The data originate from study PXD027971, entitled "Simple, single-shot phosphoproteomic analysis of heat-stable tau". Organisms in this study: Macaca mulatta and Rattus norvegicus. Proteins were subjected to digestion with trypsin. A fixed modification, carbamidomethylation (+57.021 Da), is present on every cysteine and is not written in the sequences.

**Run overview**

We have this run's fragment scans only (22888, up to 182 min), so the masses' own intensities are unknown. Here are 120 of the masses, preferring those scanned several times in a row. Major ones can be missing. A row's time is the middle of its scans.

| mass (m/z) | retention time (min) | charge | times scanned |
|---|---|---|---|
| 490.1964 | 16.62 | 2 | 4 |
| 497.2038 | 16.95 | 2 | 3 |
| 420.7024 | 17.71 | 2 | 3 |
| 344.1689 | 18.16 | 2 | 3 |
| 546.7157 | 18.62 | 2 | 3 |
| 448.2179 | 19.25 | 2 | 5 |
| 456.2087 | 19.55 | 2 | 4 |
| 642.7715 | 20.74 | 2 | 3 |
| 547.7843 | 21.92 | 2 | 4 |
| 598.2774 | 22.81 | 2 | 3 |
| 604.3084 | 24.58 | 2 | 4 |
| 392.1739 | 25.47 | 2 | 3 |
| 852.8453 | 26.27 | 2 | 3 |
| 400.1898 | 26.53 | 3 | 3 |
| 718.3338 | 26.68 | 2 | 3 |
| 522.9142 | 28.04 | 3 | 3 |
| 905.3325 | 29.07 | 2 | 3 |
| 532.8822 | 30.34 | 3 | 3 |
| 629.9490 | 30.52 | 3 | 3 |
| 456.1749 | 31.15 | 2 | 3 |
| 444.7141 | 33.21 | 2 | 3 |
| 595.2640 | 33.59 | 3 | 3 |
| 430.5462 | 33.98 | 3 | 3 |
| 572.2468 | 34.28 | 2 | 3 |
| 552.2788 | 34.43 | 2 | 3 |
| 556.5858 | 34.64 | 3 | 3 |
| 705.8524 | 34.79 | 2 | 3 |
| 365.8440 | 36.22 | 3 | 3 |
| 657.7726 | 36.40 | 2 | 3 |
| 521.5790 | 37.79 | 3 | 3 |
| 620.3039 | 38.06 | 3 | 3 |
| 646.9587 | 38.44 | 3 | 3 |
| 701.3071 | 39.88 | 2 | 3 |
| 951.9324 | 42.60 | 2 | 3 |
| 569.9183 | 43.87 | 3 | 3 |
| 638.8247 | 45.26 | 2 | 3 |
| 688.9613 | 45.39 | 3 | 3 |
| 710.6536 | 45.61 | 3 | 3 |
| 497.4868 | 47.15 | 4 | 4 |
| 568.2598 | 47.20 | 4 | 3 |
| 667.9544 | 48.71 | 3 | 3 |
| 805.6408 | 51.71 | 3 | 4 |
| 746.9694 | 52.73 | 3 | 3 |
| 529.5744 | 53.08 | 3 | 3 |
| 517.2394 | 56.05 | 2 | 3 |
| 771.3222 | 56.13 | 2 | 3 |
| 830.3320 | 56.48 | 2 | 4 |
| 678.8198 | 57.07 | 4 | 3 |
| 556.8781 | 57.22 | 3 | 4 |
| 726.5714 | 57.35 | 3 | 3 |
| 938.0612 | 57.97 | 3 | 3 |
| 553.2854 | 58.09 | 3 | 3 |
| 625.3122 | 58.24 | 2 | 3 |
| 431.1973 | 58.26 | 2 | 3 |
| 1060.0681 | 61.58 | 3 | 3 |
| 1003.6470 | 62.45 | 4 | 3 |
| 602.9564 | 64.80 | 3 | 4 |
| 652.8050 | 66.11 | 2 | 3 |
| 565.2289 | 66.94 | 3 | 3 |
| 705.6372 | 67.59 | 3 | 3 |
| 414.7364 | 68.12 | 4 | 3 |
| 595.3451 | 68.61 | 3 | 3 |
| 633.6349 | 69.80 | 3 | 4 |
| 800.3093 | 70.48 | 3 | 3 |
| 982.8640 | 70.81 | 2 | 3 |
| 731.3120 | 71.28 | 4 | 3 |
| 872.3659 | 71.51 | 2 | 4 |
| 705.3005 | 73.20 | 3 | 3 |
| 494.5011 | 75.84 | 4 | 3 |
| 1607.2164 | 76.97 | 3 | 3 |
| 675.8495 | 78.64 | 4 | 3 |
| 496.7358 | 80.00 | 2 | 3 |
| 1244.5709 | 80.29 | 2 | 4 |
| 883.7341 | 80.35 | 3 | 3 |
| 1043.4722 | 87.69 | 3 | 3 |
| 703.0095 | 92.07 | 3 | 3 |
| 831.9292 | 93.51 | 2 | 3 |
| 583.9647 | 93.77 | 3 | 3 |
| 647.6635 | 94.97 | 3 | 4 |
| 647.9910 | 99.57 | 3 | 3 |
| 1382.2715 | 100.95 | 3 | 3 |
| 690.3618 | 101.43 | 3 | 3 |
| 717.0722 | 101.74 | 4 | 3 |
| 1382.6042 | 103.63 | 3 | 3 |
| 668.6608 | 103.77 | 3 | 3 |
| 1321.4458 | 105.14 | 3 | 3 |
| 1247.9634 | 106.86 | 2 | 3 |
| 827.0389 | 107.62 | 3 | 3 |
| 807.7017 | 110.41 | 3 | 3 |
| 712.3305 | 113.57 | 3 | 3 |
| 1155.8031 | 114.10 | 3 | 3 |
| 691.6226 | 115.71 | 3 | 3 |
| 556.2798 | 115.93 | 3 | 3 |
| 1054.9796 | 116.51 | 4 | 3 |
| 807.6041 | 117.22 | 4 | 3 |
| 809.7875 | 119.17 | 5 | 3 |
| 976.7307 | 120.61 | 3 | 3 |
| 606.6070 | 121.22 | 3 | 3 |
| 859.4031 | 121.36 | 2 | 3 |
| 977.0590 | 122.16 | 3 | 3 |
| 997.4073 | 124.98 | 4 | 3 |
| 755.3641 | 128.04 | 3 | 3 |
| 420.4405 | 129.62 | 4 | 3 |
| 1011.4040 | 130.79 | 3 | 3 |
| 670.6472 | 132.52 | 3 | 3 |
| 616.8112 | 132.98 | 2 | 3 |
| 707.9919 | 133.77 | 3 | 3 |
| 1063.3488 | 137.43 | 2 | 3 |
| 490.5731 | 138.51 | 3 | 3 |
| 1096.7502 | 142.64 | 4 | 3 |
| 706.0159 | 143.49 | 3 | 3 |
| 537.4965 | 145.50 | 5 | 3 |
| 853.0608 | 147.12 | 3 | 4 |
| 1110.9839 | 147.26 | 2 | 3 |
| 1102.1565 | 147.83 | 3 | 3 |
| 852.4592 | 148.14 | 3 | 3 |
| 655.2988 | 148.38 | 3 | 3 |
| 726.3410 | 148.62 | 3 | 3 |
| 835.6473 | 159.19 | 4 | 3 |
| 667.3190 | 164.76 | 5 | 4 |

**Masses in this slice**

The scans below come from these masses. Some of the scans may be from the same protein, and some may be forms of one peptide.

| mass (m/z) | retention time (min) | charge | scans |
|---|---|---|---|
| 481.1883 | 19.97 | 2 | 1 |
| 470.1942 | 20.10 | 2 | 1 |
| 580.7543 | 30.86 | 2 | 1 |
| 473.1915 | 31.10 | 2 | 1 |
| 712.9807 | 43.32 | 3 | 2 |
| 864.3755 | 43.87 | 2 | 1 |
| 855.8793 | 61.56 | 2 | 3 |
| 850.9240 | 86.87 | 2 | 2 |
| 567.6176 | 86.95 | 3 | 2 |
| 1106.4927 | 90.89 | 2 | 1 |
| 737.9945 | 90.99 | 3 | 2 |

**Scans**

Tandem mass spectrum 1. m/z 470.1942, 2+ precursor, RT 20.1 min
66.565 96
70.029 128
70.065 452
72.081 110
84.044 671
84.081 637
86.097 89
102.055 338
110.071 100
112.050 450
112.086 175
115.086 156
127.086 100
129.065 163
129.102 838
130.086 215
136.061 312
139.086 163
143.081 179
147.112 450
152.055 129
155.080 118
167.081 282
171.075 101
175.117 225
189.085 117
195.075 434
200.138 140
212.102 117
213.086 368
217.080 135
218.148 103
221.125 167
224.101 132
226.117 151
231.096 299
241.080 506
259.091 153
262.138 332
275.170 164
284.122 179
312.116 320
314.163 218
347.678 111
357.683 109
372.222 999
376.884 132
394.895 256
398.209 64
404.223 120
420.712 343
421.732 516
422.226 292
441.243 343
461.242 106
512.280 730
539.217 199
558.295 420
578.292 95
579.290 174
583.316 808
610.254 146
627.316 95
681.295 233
Fragment assignments: [(147.112, "y1+"), (218.148, "y2+"), (275.170, "y3+"), (372.222, "y4+"), (539.217, "y5+"), (610.254, "y6+"), (681.295, "y7+"), (259.091, "b2+"), (129.102, "y1-H2O+"), (130.086, "y1-NH3+"), (200.138, "y2-H2O+"), (441.243, "y5-H3PO4+"), (221.125, "y5-H3PO4++"), (512.280, "y6-H3PO4+"), (583.316, "y7-H3PO4+"), (241.080, "b2-H2O+"), (312.116, "b3-H2O+"), (102.055, "a1+"), (231.096, "a2+"), (226.117, "int(PGA)"), (70.065, "P immonium"), (84.044, "E-H2O immonium"), (84.081, "K-NH3 immonium")]
Candidate sequences: {"EEAAS(ph)PGAK": "99%"}
From: Transcription factor 20 (Tcf20, A0A8I5YBI4, Rattus norvegicus)

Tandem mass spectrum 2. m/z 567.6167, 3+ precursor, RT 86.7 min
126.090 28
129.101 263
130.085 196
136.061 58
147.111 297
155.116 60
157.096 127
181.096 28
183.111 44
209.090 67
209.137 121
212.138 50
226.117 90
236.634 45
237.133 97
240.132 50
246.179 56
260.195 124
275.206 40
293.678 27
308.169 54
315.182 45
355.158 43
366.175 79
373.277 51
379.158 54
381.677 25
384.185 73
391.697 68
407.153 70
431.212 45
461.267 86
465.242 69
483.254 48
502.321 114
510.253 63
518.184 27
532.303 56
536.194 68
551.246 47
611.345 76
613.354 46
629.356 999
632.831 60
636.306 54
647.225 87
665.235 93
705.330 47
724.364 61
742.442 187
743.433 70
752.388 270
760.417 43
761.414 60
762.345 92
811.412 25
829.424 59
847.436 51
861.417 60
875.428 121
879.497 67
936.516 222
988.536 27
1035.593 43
Fragment assignments: [(147.111, "y1+"), (246.179, "y2+"), (461.267, "y5+"), (532.303, "y6+"), (629.356, "y7+"), (315.182, "y7++"), (742.442, "y8+"), (879.497, "y9+"), (936.516, "y10+"), (1035.593, "y11+"), (632.831, "y13++"), (157.096, "b2+"), (130.085, "y1-NH3+"), (611.345, "y7-H2O+"), (752.388, "y16-H3PO4++"), (226.117, "b3-H3PO4+"), (861.417, "b9-H3PO4+"), (431.212, "b9-H3PO4++"), (129.101, "a2+"), (308.169, "int(GHL)"), (384.185, "int(PAGGT)"), (483.254, "int(PAGGTV)")]
Candidate sequences: {"VGS(ph)LDNVGHLPAGGTVK": "99%"}
From: Microtubule-associated protein 4 (Map4, Q5M7W5, Rattus norvegicus)

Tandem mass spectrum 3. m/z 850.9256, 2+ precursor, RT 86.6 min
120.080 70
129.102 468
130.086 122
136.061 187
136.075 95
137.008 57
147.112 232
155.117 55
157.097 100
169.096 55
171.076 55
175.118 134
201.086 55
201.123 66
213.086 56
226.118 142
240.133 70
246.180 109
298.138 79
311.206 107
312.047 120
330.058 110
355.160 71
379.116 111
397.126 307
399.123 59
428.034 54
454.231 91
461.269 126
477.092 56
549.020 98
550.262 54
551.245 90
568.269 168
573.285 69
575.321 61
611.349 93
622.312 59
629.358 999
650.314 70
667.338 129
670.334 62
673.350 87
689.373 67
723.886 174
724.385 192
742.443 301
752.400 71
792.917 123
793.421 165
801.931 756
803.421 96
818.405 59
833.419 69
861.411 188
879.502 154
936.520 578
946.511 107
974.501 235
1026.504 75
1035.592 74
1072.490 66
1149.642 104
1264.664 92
Same neutral mass as scan 2, in a different charge state and at about the same time. The peaks in common include scan 2's y1+, y2+, y5+, y7+, y8+, y9+, y10+ and y11+.
Fragment assignments: [(147.112, "y1+"), (246.180, "y2+"), (461.269, "y5+"), (629.358, "y7+"), (742.443, "y8+"), (879.502, "y9+"), (936.520, "y10+"), (1035.592, "y11+"), (1149.642, "y12+"), (575.321, "y12++"), (1264.664, "y13+"), (689.373, "y14++"), (157.097, "b2+"), (1072.490, "b10+"), (130.086, "y1-NH3+"), (611.349, "y7-H2O+"), (723.886, "y15-H3PO4++"), (752.400, "y16-H3PO4++"), (226.118, "b3-H3PO4+"), (454.231, "b5-H3PO4+"), (568.269, "b6-H3PO4+"), (667.338, "b7-H3PO4+"), (861.411, "b9-H3PO4+"), (974.501, "b10-H3PO4+"), (129.102, "a2+"), (801.931, "parent-H3PO4++"), (169.096, "int(PA)"), (201.123, "int(TV)"), (724.385, "y15-H3PO4++ isotope")]
Candidate sequences: {"VGS(ph)LDNVGHLPAGGTVK": "99%"}
From: Microtubule-associated protein 4 (Map4, Q5M7W5, Rattus norvegicus)

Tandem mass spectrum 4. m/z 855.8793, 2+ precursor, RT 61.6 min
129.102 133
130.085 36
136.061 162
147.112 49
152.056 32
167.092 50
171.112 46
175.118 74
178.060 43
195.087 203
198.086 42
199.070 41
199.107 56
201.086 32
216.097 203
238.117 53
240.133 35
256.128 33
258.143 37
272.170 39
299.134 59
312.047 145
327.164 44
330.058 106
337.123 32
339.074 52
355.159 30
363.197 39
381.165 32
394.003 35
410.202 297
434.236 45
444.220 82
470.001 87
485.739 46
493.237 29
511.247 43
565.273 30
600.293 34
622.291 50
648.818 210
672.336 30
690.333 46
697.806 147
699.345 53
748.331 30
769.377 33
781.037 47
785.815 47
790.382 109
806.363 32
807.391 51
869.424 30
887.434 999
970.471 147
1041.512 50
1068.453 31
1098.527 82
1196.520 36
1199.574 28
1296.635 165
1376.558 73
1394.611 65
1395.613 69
Fragment assignments: [(175.118, "y1+"), (363.197, "y3+"), (434.236, "y4+"), (565.273, "y5+"), (622.291, "y6+"), (790.382, "y8+"), (887.434, "y9+"), (444.220, "y9++"), (1068.453, "y10+"), (1394.611, "y14+"), (697.806, "y14++"), (748.331, "y15++"), (216.097, "b2+"), (869.424, "y9-H2O+"), (970.471, "y10-H3PO4+"), (485.739, "y10-H3PO4++"), (1041.512, "y11-H3PO4+"), (1098.527, "y12-H3PO4+"), (1199.574, "y13-H3PO4+"), (600.293, "y13-H3PO4++"), (1296.635, "y14-H3PO4+"), (648.818, "y14-H3PO4++"), (699.345, "y15-H3PO4++"), (198.086, "b2-H2O+"), (199.070, "b2-NH3+"), (299.134, "b3-H2O+"), (171.112, "int(TP-CO)"), (199.107, "int(TP)"), (238.117, "int(PTG-H2O)"), (256.128, "int(PTG)"), (327.164, "int(PTGA)"), (1395.613, "y14+ isotope")]
Candidate sequences: {"NTTPTGAT(ph)PPAGMASTR": "99%"}
From: Microtubule-associated protein 4 (Map4, Q5M7W5, Rattus norvegicus)

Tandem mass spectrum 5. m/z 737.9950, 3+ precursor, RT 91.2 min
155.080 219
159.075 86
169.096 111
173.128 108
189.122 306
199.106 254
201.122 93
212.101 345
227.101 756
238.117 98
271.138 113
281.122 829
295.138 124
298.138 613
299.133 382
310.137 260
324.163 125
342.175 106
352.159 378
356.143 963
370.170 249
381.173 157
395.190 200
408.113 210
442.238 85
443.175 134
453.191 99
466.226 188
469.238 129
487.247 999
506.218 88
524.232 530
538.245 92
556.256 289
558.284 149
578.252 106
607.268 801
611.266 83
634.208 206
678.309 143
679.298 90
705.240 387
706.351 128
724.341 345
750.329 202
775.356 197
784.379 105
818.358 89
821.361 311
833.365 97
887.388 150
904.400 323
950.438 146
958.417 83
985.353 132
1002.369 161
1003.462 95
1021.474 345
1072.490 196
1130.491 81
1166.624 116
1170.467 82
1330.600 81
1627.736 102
Fragment assignments: [(189.122, "y2+"), (487.247, "y6+"), (558.284, "y7+"), (784.379, "y9+"), (201.122, "b2+"), (556.256, "b5+"), (724.341, "b7+"), (950.438, "b9+"), (1021.474, "b10+"), (469.238, "y6-H2O+"), (538.245, "b5-H2O+"), (1003.462, "b10-H2O+"), (1330.600, "b13-H3PO4+"), (1627.736, "b16-H3PO4+"), (173.128, "a2+"), (212.101, "int(PGG)"), (298.138, "int(EPA)"), (299.133, "int(PGGS)"), (356.143, "int(PEE)"), (370.170, "int(PGGSA)"), (395.190, "int(EPAP)"), (408.113, "int(PET(ph))"), (443.175, "int(SPEE)"), (453.191, "int(PEEP)"), (466.226, "int(PAPEA)"), (524.232, "int(PEEPA)"), (634.208, "int(PET(ph)PE)"), (705.240, "int(PEAPET(ph))")]
Candidate sequences: {"LSPEEPAPEAPET(ph)PEAPGGSAV": "90%"}
From: TSC22 domain family protein 3 (Tsc22d3, Q9EQZ1, Rattus norvegicus)

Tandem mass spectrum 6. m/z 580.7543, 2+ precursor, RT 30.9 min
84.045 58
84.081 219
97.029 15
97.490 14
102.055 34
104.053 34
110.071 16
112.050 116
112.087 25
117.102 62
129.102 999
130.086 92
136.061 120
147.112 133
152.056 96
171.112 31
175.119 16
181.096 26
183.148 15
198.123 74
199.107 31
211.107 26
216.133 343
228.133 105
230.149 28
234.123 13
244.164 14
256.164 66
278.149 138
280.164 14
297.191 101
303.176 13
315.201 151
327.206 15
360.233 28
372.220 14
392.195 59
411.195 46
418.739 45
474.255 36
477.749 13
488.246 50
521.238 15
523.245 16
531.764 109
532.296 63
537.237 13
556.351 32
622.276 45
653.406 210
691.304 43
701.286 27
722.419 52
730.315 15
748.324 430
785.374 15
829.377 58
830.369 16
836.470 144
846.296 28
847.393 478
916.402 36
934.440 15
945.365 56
Fragment assignments: [(147.112, "y1+"), (278.149, "y2+"), (392.195, "y3+"), (521.238, "y4+"), (622.276, "y5+"), (846.296, "y7+"), (945.365, "y8+"), (537.237, "y9++"), (216.133, "b2+"), (315.201, "b3+"), (372.220, "b4+"), (129.102, "y1-H2O+"), (130.086, "y1-NH3+"), (691.304, "y6-H3PO4+"), (748.324, "y7-H3PO4+"), (847.393, "y8-H3PO4+"), (488.246, "y9-H3PO4++"), (198.123, "b2-H2O+"), (199.107, "b2-NH3+"), (297.191, "b3-H2O+"), (785.374, "b8-H3PO4+"), (916.402, "b9-H3PO4+"), (531.764, "parent-H3PO4++"), (84.045, "E-H2O immonium"), (84.081, "K-NH3 immonium"), (102.055, "E immonium"), (104.053, "M immonium")]
Candidate sequences: {"SKVGS(ph)TENMK": "90%", "SKVGST(ph)ENMK": "5%"}
The doubt is over which residue is modified.
From: Microtubule-associated protein 4 (Map4, Q5M7W5, Rattus norvegicus)

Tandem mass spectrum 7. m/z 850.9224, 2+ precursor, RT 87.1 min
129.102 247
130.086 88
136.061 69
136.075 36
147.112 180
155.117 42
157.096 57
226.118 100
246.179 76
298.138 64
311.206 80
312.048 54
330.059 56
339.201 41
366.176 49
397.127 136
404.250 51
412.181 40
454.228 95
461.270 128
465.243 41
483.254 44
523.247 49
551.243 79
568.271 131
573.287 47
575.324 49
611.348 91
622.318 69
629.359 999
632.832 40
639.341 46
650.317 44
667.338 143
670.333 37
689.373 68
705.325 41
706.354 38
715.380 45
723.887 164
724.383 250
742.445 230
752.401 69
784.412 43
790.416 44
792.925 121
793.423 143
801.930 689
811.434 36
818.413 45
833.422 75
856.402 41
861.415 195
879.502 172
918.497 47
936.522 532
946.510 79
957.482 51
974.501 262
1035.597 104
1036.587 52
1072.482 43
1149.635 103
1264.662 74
Same neutral mass as scan 2, at another charge and at about the same time. The peaks in common include scan 2's y2+, y5+, y7+, y8+, y9+, y10+, y11+ and y13++.
Fragment assignments: [(147.112, "y1+"), (246.179, "y2+"), (404.250, "y4+"), (461.270, "y5+"), (629.359, "y7+"), (742.445, "y8+"), (879.502, "y9+"), (936.522, "y10+"), (1035.597, "y11+"), (1149.635, "y12+"), (575.324, "y12++"), (1264.662, "y13+"), (632.832, "y13++"), (689.373, "y14++"), (157.096, "b2+"), (1072.482, "b10+"), (130.086, "y1-NH3+"), (611.348, "y7-H2O+"), (723.887, "y15-H3PO4++"), (752.401, "y16-H3PO4++"), (226.118, "b3-H3PO4+"), (339.201, "b4-H3PO4+"), (454.228, "b5-H3PO4+"), (568.271, "b6-H3PO4+"), (667.338, "b7-H3PO4+"), (861.415, "b9-H3PO4+"), (974.501, "b10-H3PO4+"), (129.102, "a2+"), (801.930, "parent-H3PO4++"), (483.254, "int(PAGGTV)"), (724.383, "y15-H3PO4++ isotope")]
Candidate sequences: {"VGS(ph)LDNVGHLPAGGTVK": "99%"}
From: Microtubule-associated protein 4 (Map4, Q5M7W5, Rattus norvegicus)

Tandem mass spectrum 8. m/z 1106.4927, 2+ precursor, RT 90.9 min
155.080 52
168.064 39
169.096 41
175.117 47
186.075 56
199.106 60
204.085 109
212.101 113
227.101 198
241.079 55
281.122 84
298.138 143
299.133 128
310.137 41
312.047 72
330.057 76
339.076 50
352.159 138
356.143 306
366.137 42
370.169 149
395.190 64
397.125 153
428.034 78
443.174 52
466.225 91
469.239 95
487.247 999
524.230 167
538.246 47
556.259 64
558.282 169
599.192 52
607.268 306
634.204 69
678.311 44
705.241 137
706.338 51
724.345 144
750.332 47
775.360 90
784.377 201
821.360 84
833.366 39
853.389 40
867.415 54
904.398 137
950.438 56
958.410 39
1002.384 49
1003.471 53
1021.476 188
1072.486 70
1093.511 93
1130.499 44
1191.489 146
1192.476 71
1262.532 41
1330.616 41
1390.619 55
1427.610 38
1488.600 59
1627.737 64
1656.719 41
The same neutral mass as scan 5, at another charge and at about the same time. The peaks in common include scan 5's b5+, b7+, b9+, b10+, y6+, y7+ and y9+.
Fragment assignments: [(487.247, "y6+"), (558.282, "y7+"), (784.377, "y9+"), (1191.489, "y12+"), (1262.532, "y13+"), (1488.600, "y15+"), (1656.719, "y17+"), (556.259, "b5+"), (724.345, "b7+"), (950.438, "b9+"), (1021.476, "b10+"), (469.239, "y6-H2O+"), (867.415, "y10-H3PO4+"), (1093.511, "y12-H3PO4+"), (1390.619, "y15-H3PO4+"), (538.246, "b5-H2O+"), (706.338, "b7-H2O+"), (1003.471, "b10-H2O+"), (1330.616, "b13-H3PO4+"), (1627.737, "b16-H3PO4+"), (212.101, "int(PGG)"), (298.138, "int(EPA)"), (299.133, "int(PGGS)"), (356.143, "int(PEE)"), (370.169, "int(PGGSA)"), (395.190, "int(EPAP)"), (443.174, "int(SPEE)"), (466.225, "int(PAPEA)"), (524.230, "int(PEEPA)"), (634.204, "int(PET(ph)PE)"), (705.241, "int(PEAPET(ph))")]
Candidate sequences: {"LSPEEPAPEAPET(ph)PEAPGGSAV": "90%"}
From: TSC22 domain family protein 3 (Tsc22d3, Q9EQZ1, Rattus norvegicus)

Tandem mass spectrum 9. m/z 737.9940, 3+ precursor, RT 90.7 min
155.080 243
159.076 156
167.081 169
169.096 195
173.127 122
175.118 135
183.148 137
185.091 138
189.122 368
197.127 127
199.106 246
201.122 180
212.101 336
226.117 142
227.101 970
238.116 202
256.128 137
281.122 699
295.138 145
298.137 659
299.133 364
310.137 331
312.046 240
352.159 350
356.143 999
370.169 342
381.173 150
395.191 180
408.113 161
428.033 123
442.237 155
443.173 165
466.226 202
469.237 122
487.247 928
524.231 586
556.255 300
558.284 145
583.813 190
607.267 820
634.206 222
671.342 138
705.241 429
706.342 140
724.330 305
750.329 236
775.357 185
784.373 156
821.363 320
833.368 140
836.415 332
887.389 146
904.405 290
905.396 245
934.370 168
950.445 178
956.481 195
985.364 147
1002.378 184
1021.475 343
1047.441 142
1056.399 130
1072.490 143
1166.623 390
The same precursor as scan 5. Shared peaks include scan 5's b2+, b5+, b9+, b10+, y2+, y6+, y7+ and y9+.
Fragment assignments: [(189.122, "y2+"), (487.247, "y6+"), (558.284, "y7+"), (784.373, "y9+"), (201.122, "b2+"), (556.255, "b5+"), (950.445, "b9+"), (1021.475, "b10+"), (469.237, "y6-H2O+"), (706.342, "b7-H2O+"), (173.127, "a2+")]
Candidate sequences: {"LSPEEPAPEAPET(ph)PEAPGGSAV": "90%"}
From: TSC22 domain family protein 3 (Tsc22d3, Q9EQZ1, Rattus norvegicus)

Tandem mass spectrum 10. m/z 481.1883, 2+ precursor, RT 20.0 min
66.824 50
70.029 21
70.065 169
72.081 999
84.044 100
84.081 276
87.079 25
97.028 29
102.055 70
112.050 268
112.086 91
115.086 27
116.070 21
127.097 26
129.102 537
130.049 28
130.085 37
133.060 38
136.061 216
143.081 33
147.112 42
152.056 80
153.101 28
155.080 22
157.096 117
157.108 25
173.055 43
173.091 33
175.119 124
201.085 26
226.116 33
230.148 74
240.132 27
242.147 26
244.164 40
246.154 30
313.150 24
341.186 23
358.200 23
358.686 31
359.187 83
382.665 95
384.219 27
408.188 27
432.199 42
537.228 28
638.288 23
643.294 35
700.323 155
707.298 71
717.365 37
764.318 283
Fragment assignments: [(147.112, "y1+"), (408.188, "y3+"), (537.228, "y4+"), (157.096, "b2+"), (130.085, "y1-NH3+"), (230.148, "y2-CH4SO+"), (707.298, "y6-H3PO4+"), (764.318, "y7-H3PO4+"), (382.665, "y7-H3PO4++"), (226.116, "b3-H3PO4+"), (129.102, "a2+"), (432.199, "parent-H3PO4++"), (72.081, "V immonium"), (84.044, "E-H2O immonium"), (84.081, "K-NH3 immonium"), (102.055, "E immonium")]
Candidate sequences: {"VGS(ph)TENM(ox)K": "95%"}
From: Microtubule-associated protein 4 (Map4, Q5M7W5, Rattus norvegicus)

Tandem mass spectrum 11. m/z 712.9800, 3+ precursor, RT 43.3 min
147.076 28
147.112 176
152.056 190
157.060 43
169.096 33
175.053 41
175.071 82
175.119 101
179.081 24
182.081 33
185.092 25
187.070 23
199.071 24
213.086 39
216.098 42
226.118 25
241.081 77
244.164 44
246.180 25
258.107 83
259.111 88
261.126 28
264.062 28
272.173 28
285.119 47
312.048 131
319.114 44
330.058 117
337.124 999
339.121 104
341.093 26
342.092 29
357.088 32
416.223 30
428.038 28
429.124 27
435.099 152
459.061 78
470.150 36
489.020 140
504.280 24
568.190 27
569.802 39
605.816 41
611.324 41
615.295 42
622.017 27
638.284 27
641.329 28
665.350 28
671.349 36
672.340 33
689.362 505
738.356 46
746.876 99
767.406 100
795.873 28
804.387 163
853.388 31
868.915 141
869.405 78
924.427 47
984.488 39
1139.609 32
Fragment assignments: [(147.112, "y1+"), (246.180, "y2+"), (504.280, "y5+"), (738.356, "y14++"), (795.873, "y15++"), (853.388, "y16++"), (175.071, "b2+"), (767.406, "y8-H3PO4+"), (569.802, "y11-H3PO4++"), (689.362, "y14-H3PO4++"), (746.876, "y15-H3PO4++"), (804.387, "y16-H3PO4++"), (868.915, "y17-H3PO4++"), (157.060, "b2-H2O+"), (285.119, "b3-H2O+"), (147.076, "a2+"), (611.324, "int(PAASQR)")]
Candidate sequences: {"SSQEDDPAASQRPPS(ph)NSGVK": "75%", "SSQEDDPAAS(ph)QRPPSNSGVK": "15%", "SSQEDDPAASQRPPSNS(ph)GVK": "10%"}
The doubt is over which residue is modified.
From: Transcription factor 20 (Tcf20, A0A8I5YBI4, Rattus norvegicus)

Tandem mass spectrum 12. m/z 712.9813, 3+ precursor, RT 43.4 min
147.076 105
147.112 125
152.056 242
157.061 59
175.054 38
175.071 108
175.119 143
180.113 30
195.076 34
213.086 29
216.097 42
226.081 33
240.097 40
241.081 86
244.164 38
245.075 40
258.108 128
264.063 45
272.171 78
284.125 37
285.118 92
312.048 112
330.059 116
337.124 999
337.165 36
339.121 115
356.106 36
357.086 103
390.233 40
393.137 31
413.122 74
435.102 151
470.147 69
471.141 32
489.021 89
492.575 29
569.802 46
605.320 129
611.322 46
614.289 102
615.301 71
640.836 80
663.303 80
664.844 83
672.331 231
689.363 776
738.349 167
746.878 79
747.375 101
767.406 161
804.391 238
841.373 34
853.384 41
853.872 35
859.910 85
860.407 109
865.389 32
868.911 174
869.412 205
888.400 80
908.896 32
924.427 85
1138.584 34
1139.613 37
Fragment assignments: [(147.112, "y1+"), (390.233, "y4+"), (865.389, "y8+"), (738.349, "y14++"), (853.384, "y16++"), (175.071, "b2+"), (767.406, "y8-H3PO4+"), (1138.584, "y11-H3PO4+"), (569.802, "y11-H3PO4++"), (605.320, "y12-H3PO4++"), (640.836, "y13-H3PO4++"), (689.363, "y14-H3PO4++"), (746.878, "y15-H3PO4++"), (804.391, "y16-H3PO4++"), (868.911, "y17-H3PO4++"), (908.896, "y17-H2O++"), (157.061, "b2-H2O+"), (285.118, "b3-H2O+"), (147.076, "a2+"), (284.125, "int(DPA)"), (611.322, "int(PAASQR)"), (747.375, "y15-H3PO4++ isotope"), (869.412, "y17-H3PO4++ isotope")]
Candidate sequences: {"SSQEDDPAASQRPPS(ph)NSGVK": "85%", "SSQEDDPAASQRPPSNS(ph)GVK": "5%"}
The doubt is over which residue is modified.
From: Transcription factor 20 (Tcf20, A0A8I5YBI4, Rattus norvegicus)

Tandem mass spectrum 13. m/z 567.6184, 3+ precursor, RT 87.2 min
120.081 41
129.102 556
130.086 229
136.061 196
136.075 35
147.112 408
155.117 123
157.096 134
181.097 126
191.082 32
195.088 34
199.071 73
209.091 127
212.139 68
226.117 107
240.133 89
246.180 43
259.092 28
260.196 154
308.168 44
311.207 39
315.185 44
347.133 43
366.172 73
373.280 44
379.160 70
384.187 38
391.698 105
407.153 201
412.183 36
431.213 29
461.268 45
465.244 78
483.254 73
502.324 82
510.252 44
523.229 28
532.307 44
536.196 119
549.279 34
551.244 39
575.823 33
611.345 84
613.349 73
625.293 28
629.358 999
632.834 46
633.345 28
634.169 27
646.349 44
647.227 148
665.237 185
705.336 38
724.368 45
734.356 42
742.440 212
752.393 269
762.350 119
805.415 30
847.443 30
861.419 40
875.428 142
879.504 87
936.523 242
Same neutral mass as scan 7, in a different charge state and at about the same time. Recurring here: that scan's y1+, y2+, y5+, y7+, y8+, y9+, y10+ and y13++.
Fragment assignments: [(147.112, "y1+"), (246.180, "y2+"), (461.268, "y5+"), (532.307, "y6+"), (629.358, "y7+"), (315.185, "y7++"), (742.440, "y8+"), (879.504, "y9+"), (936.523, "y10+"), (632.834, "y13++"), (157.096, "b2+"), (130.086, "y1-NH3+"), (611.345, "y7-H2O+"), (752.393, "y16-H3PO4++"), (226.117, "b3-H3PO4+"), (861.419, "b9-H3PO4+"), (431.213, "b9-H3PO4++"), (129.102, "a2+"), (195.088, "int(GH)"), (308.168, "int(GHL)"), (384.187, "int(PAGGT)"), (483.254, "int(PAGGTV)")]
Candidate sequences: {"VGS(ph)LDNVGHLPAGGTVK": "99%"}
From: Microtubule-associated protein 4 (Map4, Q5M7W5, Rattus norvegicus)

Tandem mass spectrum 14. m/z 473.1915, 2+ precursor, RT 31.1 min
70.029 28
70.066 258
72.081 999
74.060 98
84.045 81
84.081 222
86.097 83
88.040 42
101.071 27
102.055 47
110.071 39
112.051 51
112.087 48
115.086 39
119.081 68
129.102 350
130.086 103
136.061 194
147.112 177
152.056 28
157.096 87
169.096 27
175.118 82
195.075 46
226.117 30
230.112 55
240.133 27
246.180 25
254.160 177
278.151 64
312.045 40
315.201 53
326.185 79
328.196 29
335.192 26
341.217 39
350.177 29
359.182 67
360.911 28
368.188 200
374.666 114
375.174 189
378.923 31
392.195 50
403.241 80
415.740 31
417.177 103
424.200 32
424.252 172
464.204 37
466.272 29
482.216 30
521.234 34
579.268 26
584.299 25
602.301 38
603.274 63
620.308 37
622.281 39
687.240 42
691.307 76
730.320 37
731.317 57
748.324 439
Against scan 10, this peptide measures about 15.99 Da lighter. Shared peaks include that scan's b2+ and y1+. Moved by the same mass: scan 10's y3+ to 392.195, y4+ to 521.234.
Fragment assignments: [(147.112, "y1+"), (278.151, "y2+"), (392.195, "y3+"), (521.234, "y4+"), (622.281, "y5+"), (157.096, "b2+"), (130.086, "y1-NH3+"), (691.307, "y6-H3PO4+"), (748.324, "y7-H3PO4+"), (374.666, "y7-H3PO4++"), (226.117, "b3-H3PO4+"), (129.102, "a2+"), (424.200, "parent-H3PO4++"), (72.081, "V immonium"), (74.060, "T immonium"), (84.045, "E-H2O immonium"), (84.081, "K-NH3 immonium"), (102.055, "E immonium")]
Candidate sequences: {"VGS(ph)TENMK": "99%"}
From: Microtubule-associated protein 4 (Map4, Q5M7W5, Rattus norvegicus)

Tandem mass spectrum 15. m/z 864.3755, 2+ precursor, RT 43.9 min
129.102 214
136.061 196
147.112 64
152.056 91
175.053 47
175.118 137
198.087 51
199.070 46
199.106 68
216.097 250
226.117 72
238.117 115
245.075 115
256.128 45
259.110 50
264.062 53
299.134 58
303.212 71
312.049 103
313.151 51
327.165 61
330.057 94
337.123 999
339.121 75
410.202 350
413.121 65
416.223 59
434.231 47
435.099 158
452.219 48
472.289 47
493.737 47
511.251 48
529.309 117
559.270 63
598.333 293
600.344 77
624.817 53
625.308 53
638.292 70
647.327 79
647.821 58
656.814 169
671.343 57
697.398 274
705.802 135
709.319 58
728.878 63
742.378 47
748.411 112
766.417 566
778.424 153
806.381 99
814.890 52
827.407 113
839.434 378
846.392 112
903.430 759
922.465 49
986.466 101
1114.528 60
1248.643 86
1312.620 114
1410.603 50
Fragment assignments: [(175.118, "y1+"), (434.231, "y4+"), (638.292, "y6+"), (709.319, "y7+"), (806.381, "y8+"), (903.430, "y9+"), (452.219, "y9++"), (1410.603, "y14+"), (705.802, "y14++"), (216.097, "b2+"), (416.223, "y4-H2O+"), (742.378, "y8-CH4SO+"), (839.434, "y9-CH4SO+"), (986.466, "y10-H3PO4+"), (493.737, "y10-H3PO4++"), (1114.528, "y12-H3PO4+"), (1312.620, "y14-H3PO4+"), (656.814, "y14-H3PO4++"), (198.087, "b2-H2O+"), (199.070, "b2-NH3+"), (299.134, "b3-H2O+"), (814.890, "parent-H3PO4++"), (226.117, "int(PAG)"), (238.117, "int(PTG-H2O)"), (256.128, "int(PTG)"), (327.165, "int(PTGA)")]
Candidate sequences: {"NTTPTGAT(ph)PPAGM(ox)ASTR with an M+1 precursor": "98%"}
From: Microtubule-associated protein 4 (Map4, Q5M7W5, Rattus norvegicus)

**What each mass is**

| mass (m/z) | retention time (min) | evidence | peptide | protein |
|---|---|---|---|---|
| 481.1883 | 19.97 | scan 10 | VGS(ph)TENM(ox)K | Map4 |
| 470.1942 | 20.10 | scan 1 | EEAAS(ph)PGAK | Tcf20 |
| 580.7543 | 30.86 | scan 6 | SKVGS(ph)TENMK (site uncertain) | Map4 |
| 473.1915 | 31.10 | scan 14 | VGS(ph)TENMK | Map4 |
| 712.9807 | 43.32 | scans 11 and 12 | SSQEDDPAASQRPPS(ph)NSGVK (site uncertain) | Tcf20 |
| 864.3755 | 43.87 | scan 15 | NTTPTGAT(ph)PPAGM(ox)ASTR with an M+1 precursor | Map4 |
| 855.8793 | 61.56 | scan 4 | NTTPTGAT(ph)PPAGMASTR | Map4 |
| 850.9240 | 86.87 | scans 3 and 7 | VGS(ph)LDNVGHLPAGGTVK | Map4 |
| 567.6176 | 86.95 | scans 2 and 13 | VGS(ph)LDNVGHLPAGGTVK | Map4 |
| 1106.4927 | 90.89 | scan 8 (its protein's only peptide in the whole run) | LSPEEPAPEAPET(ph)PEAPGGSAV | Tsc22d3 (rests on one peptide) |
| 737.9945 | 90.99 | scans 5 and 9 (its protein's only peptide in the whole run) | LSPEEPAPEAPET(ph)PEAPGGSAV | Tsc22d3 (rests on one peptide) |

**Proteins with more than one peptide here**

- Scans 1, 11 and 12: 2 peptides of Transcription factor 20 (Tcf20, A0A8I5YBI4, Rattus norvegicus). These scans cover residues 612-620 and 659-678 of its 1992 residues.
- Scans 2, 3, 4, 6, 7, 10, 13, 14 and 15: 4 peptides of Microtubule-associated protein 4 (Map4, Q5M7W5, Rattus norvegicus). These scans cover residues 846-862, 911-920 and 976-992 of its 1057 residues.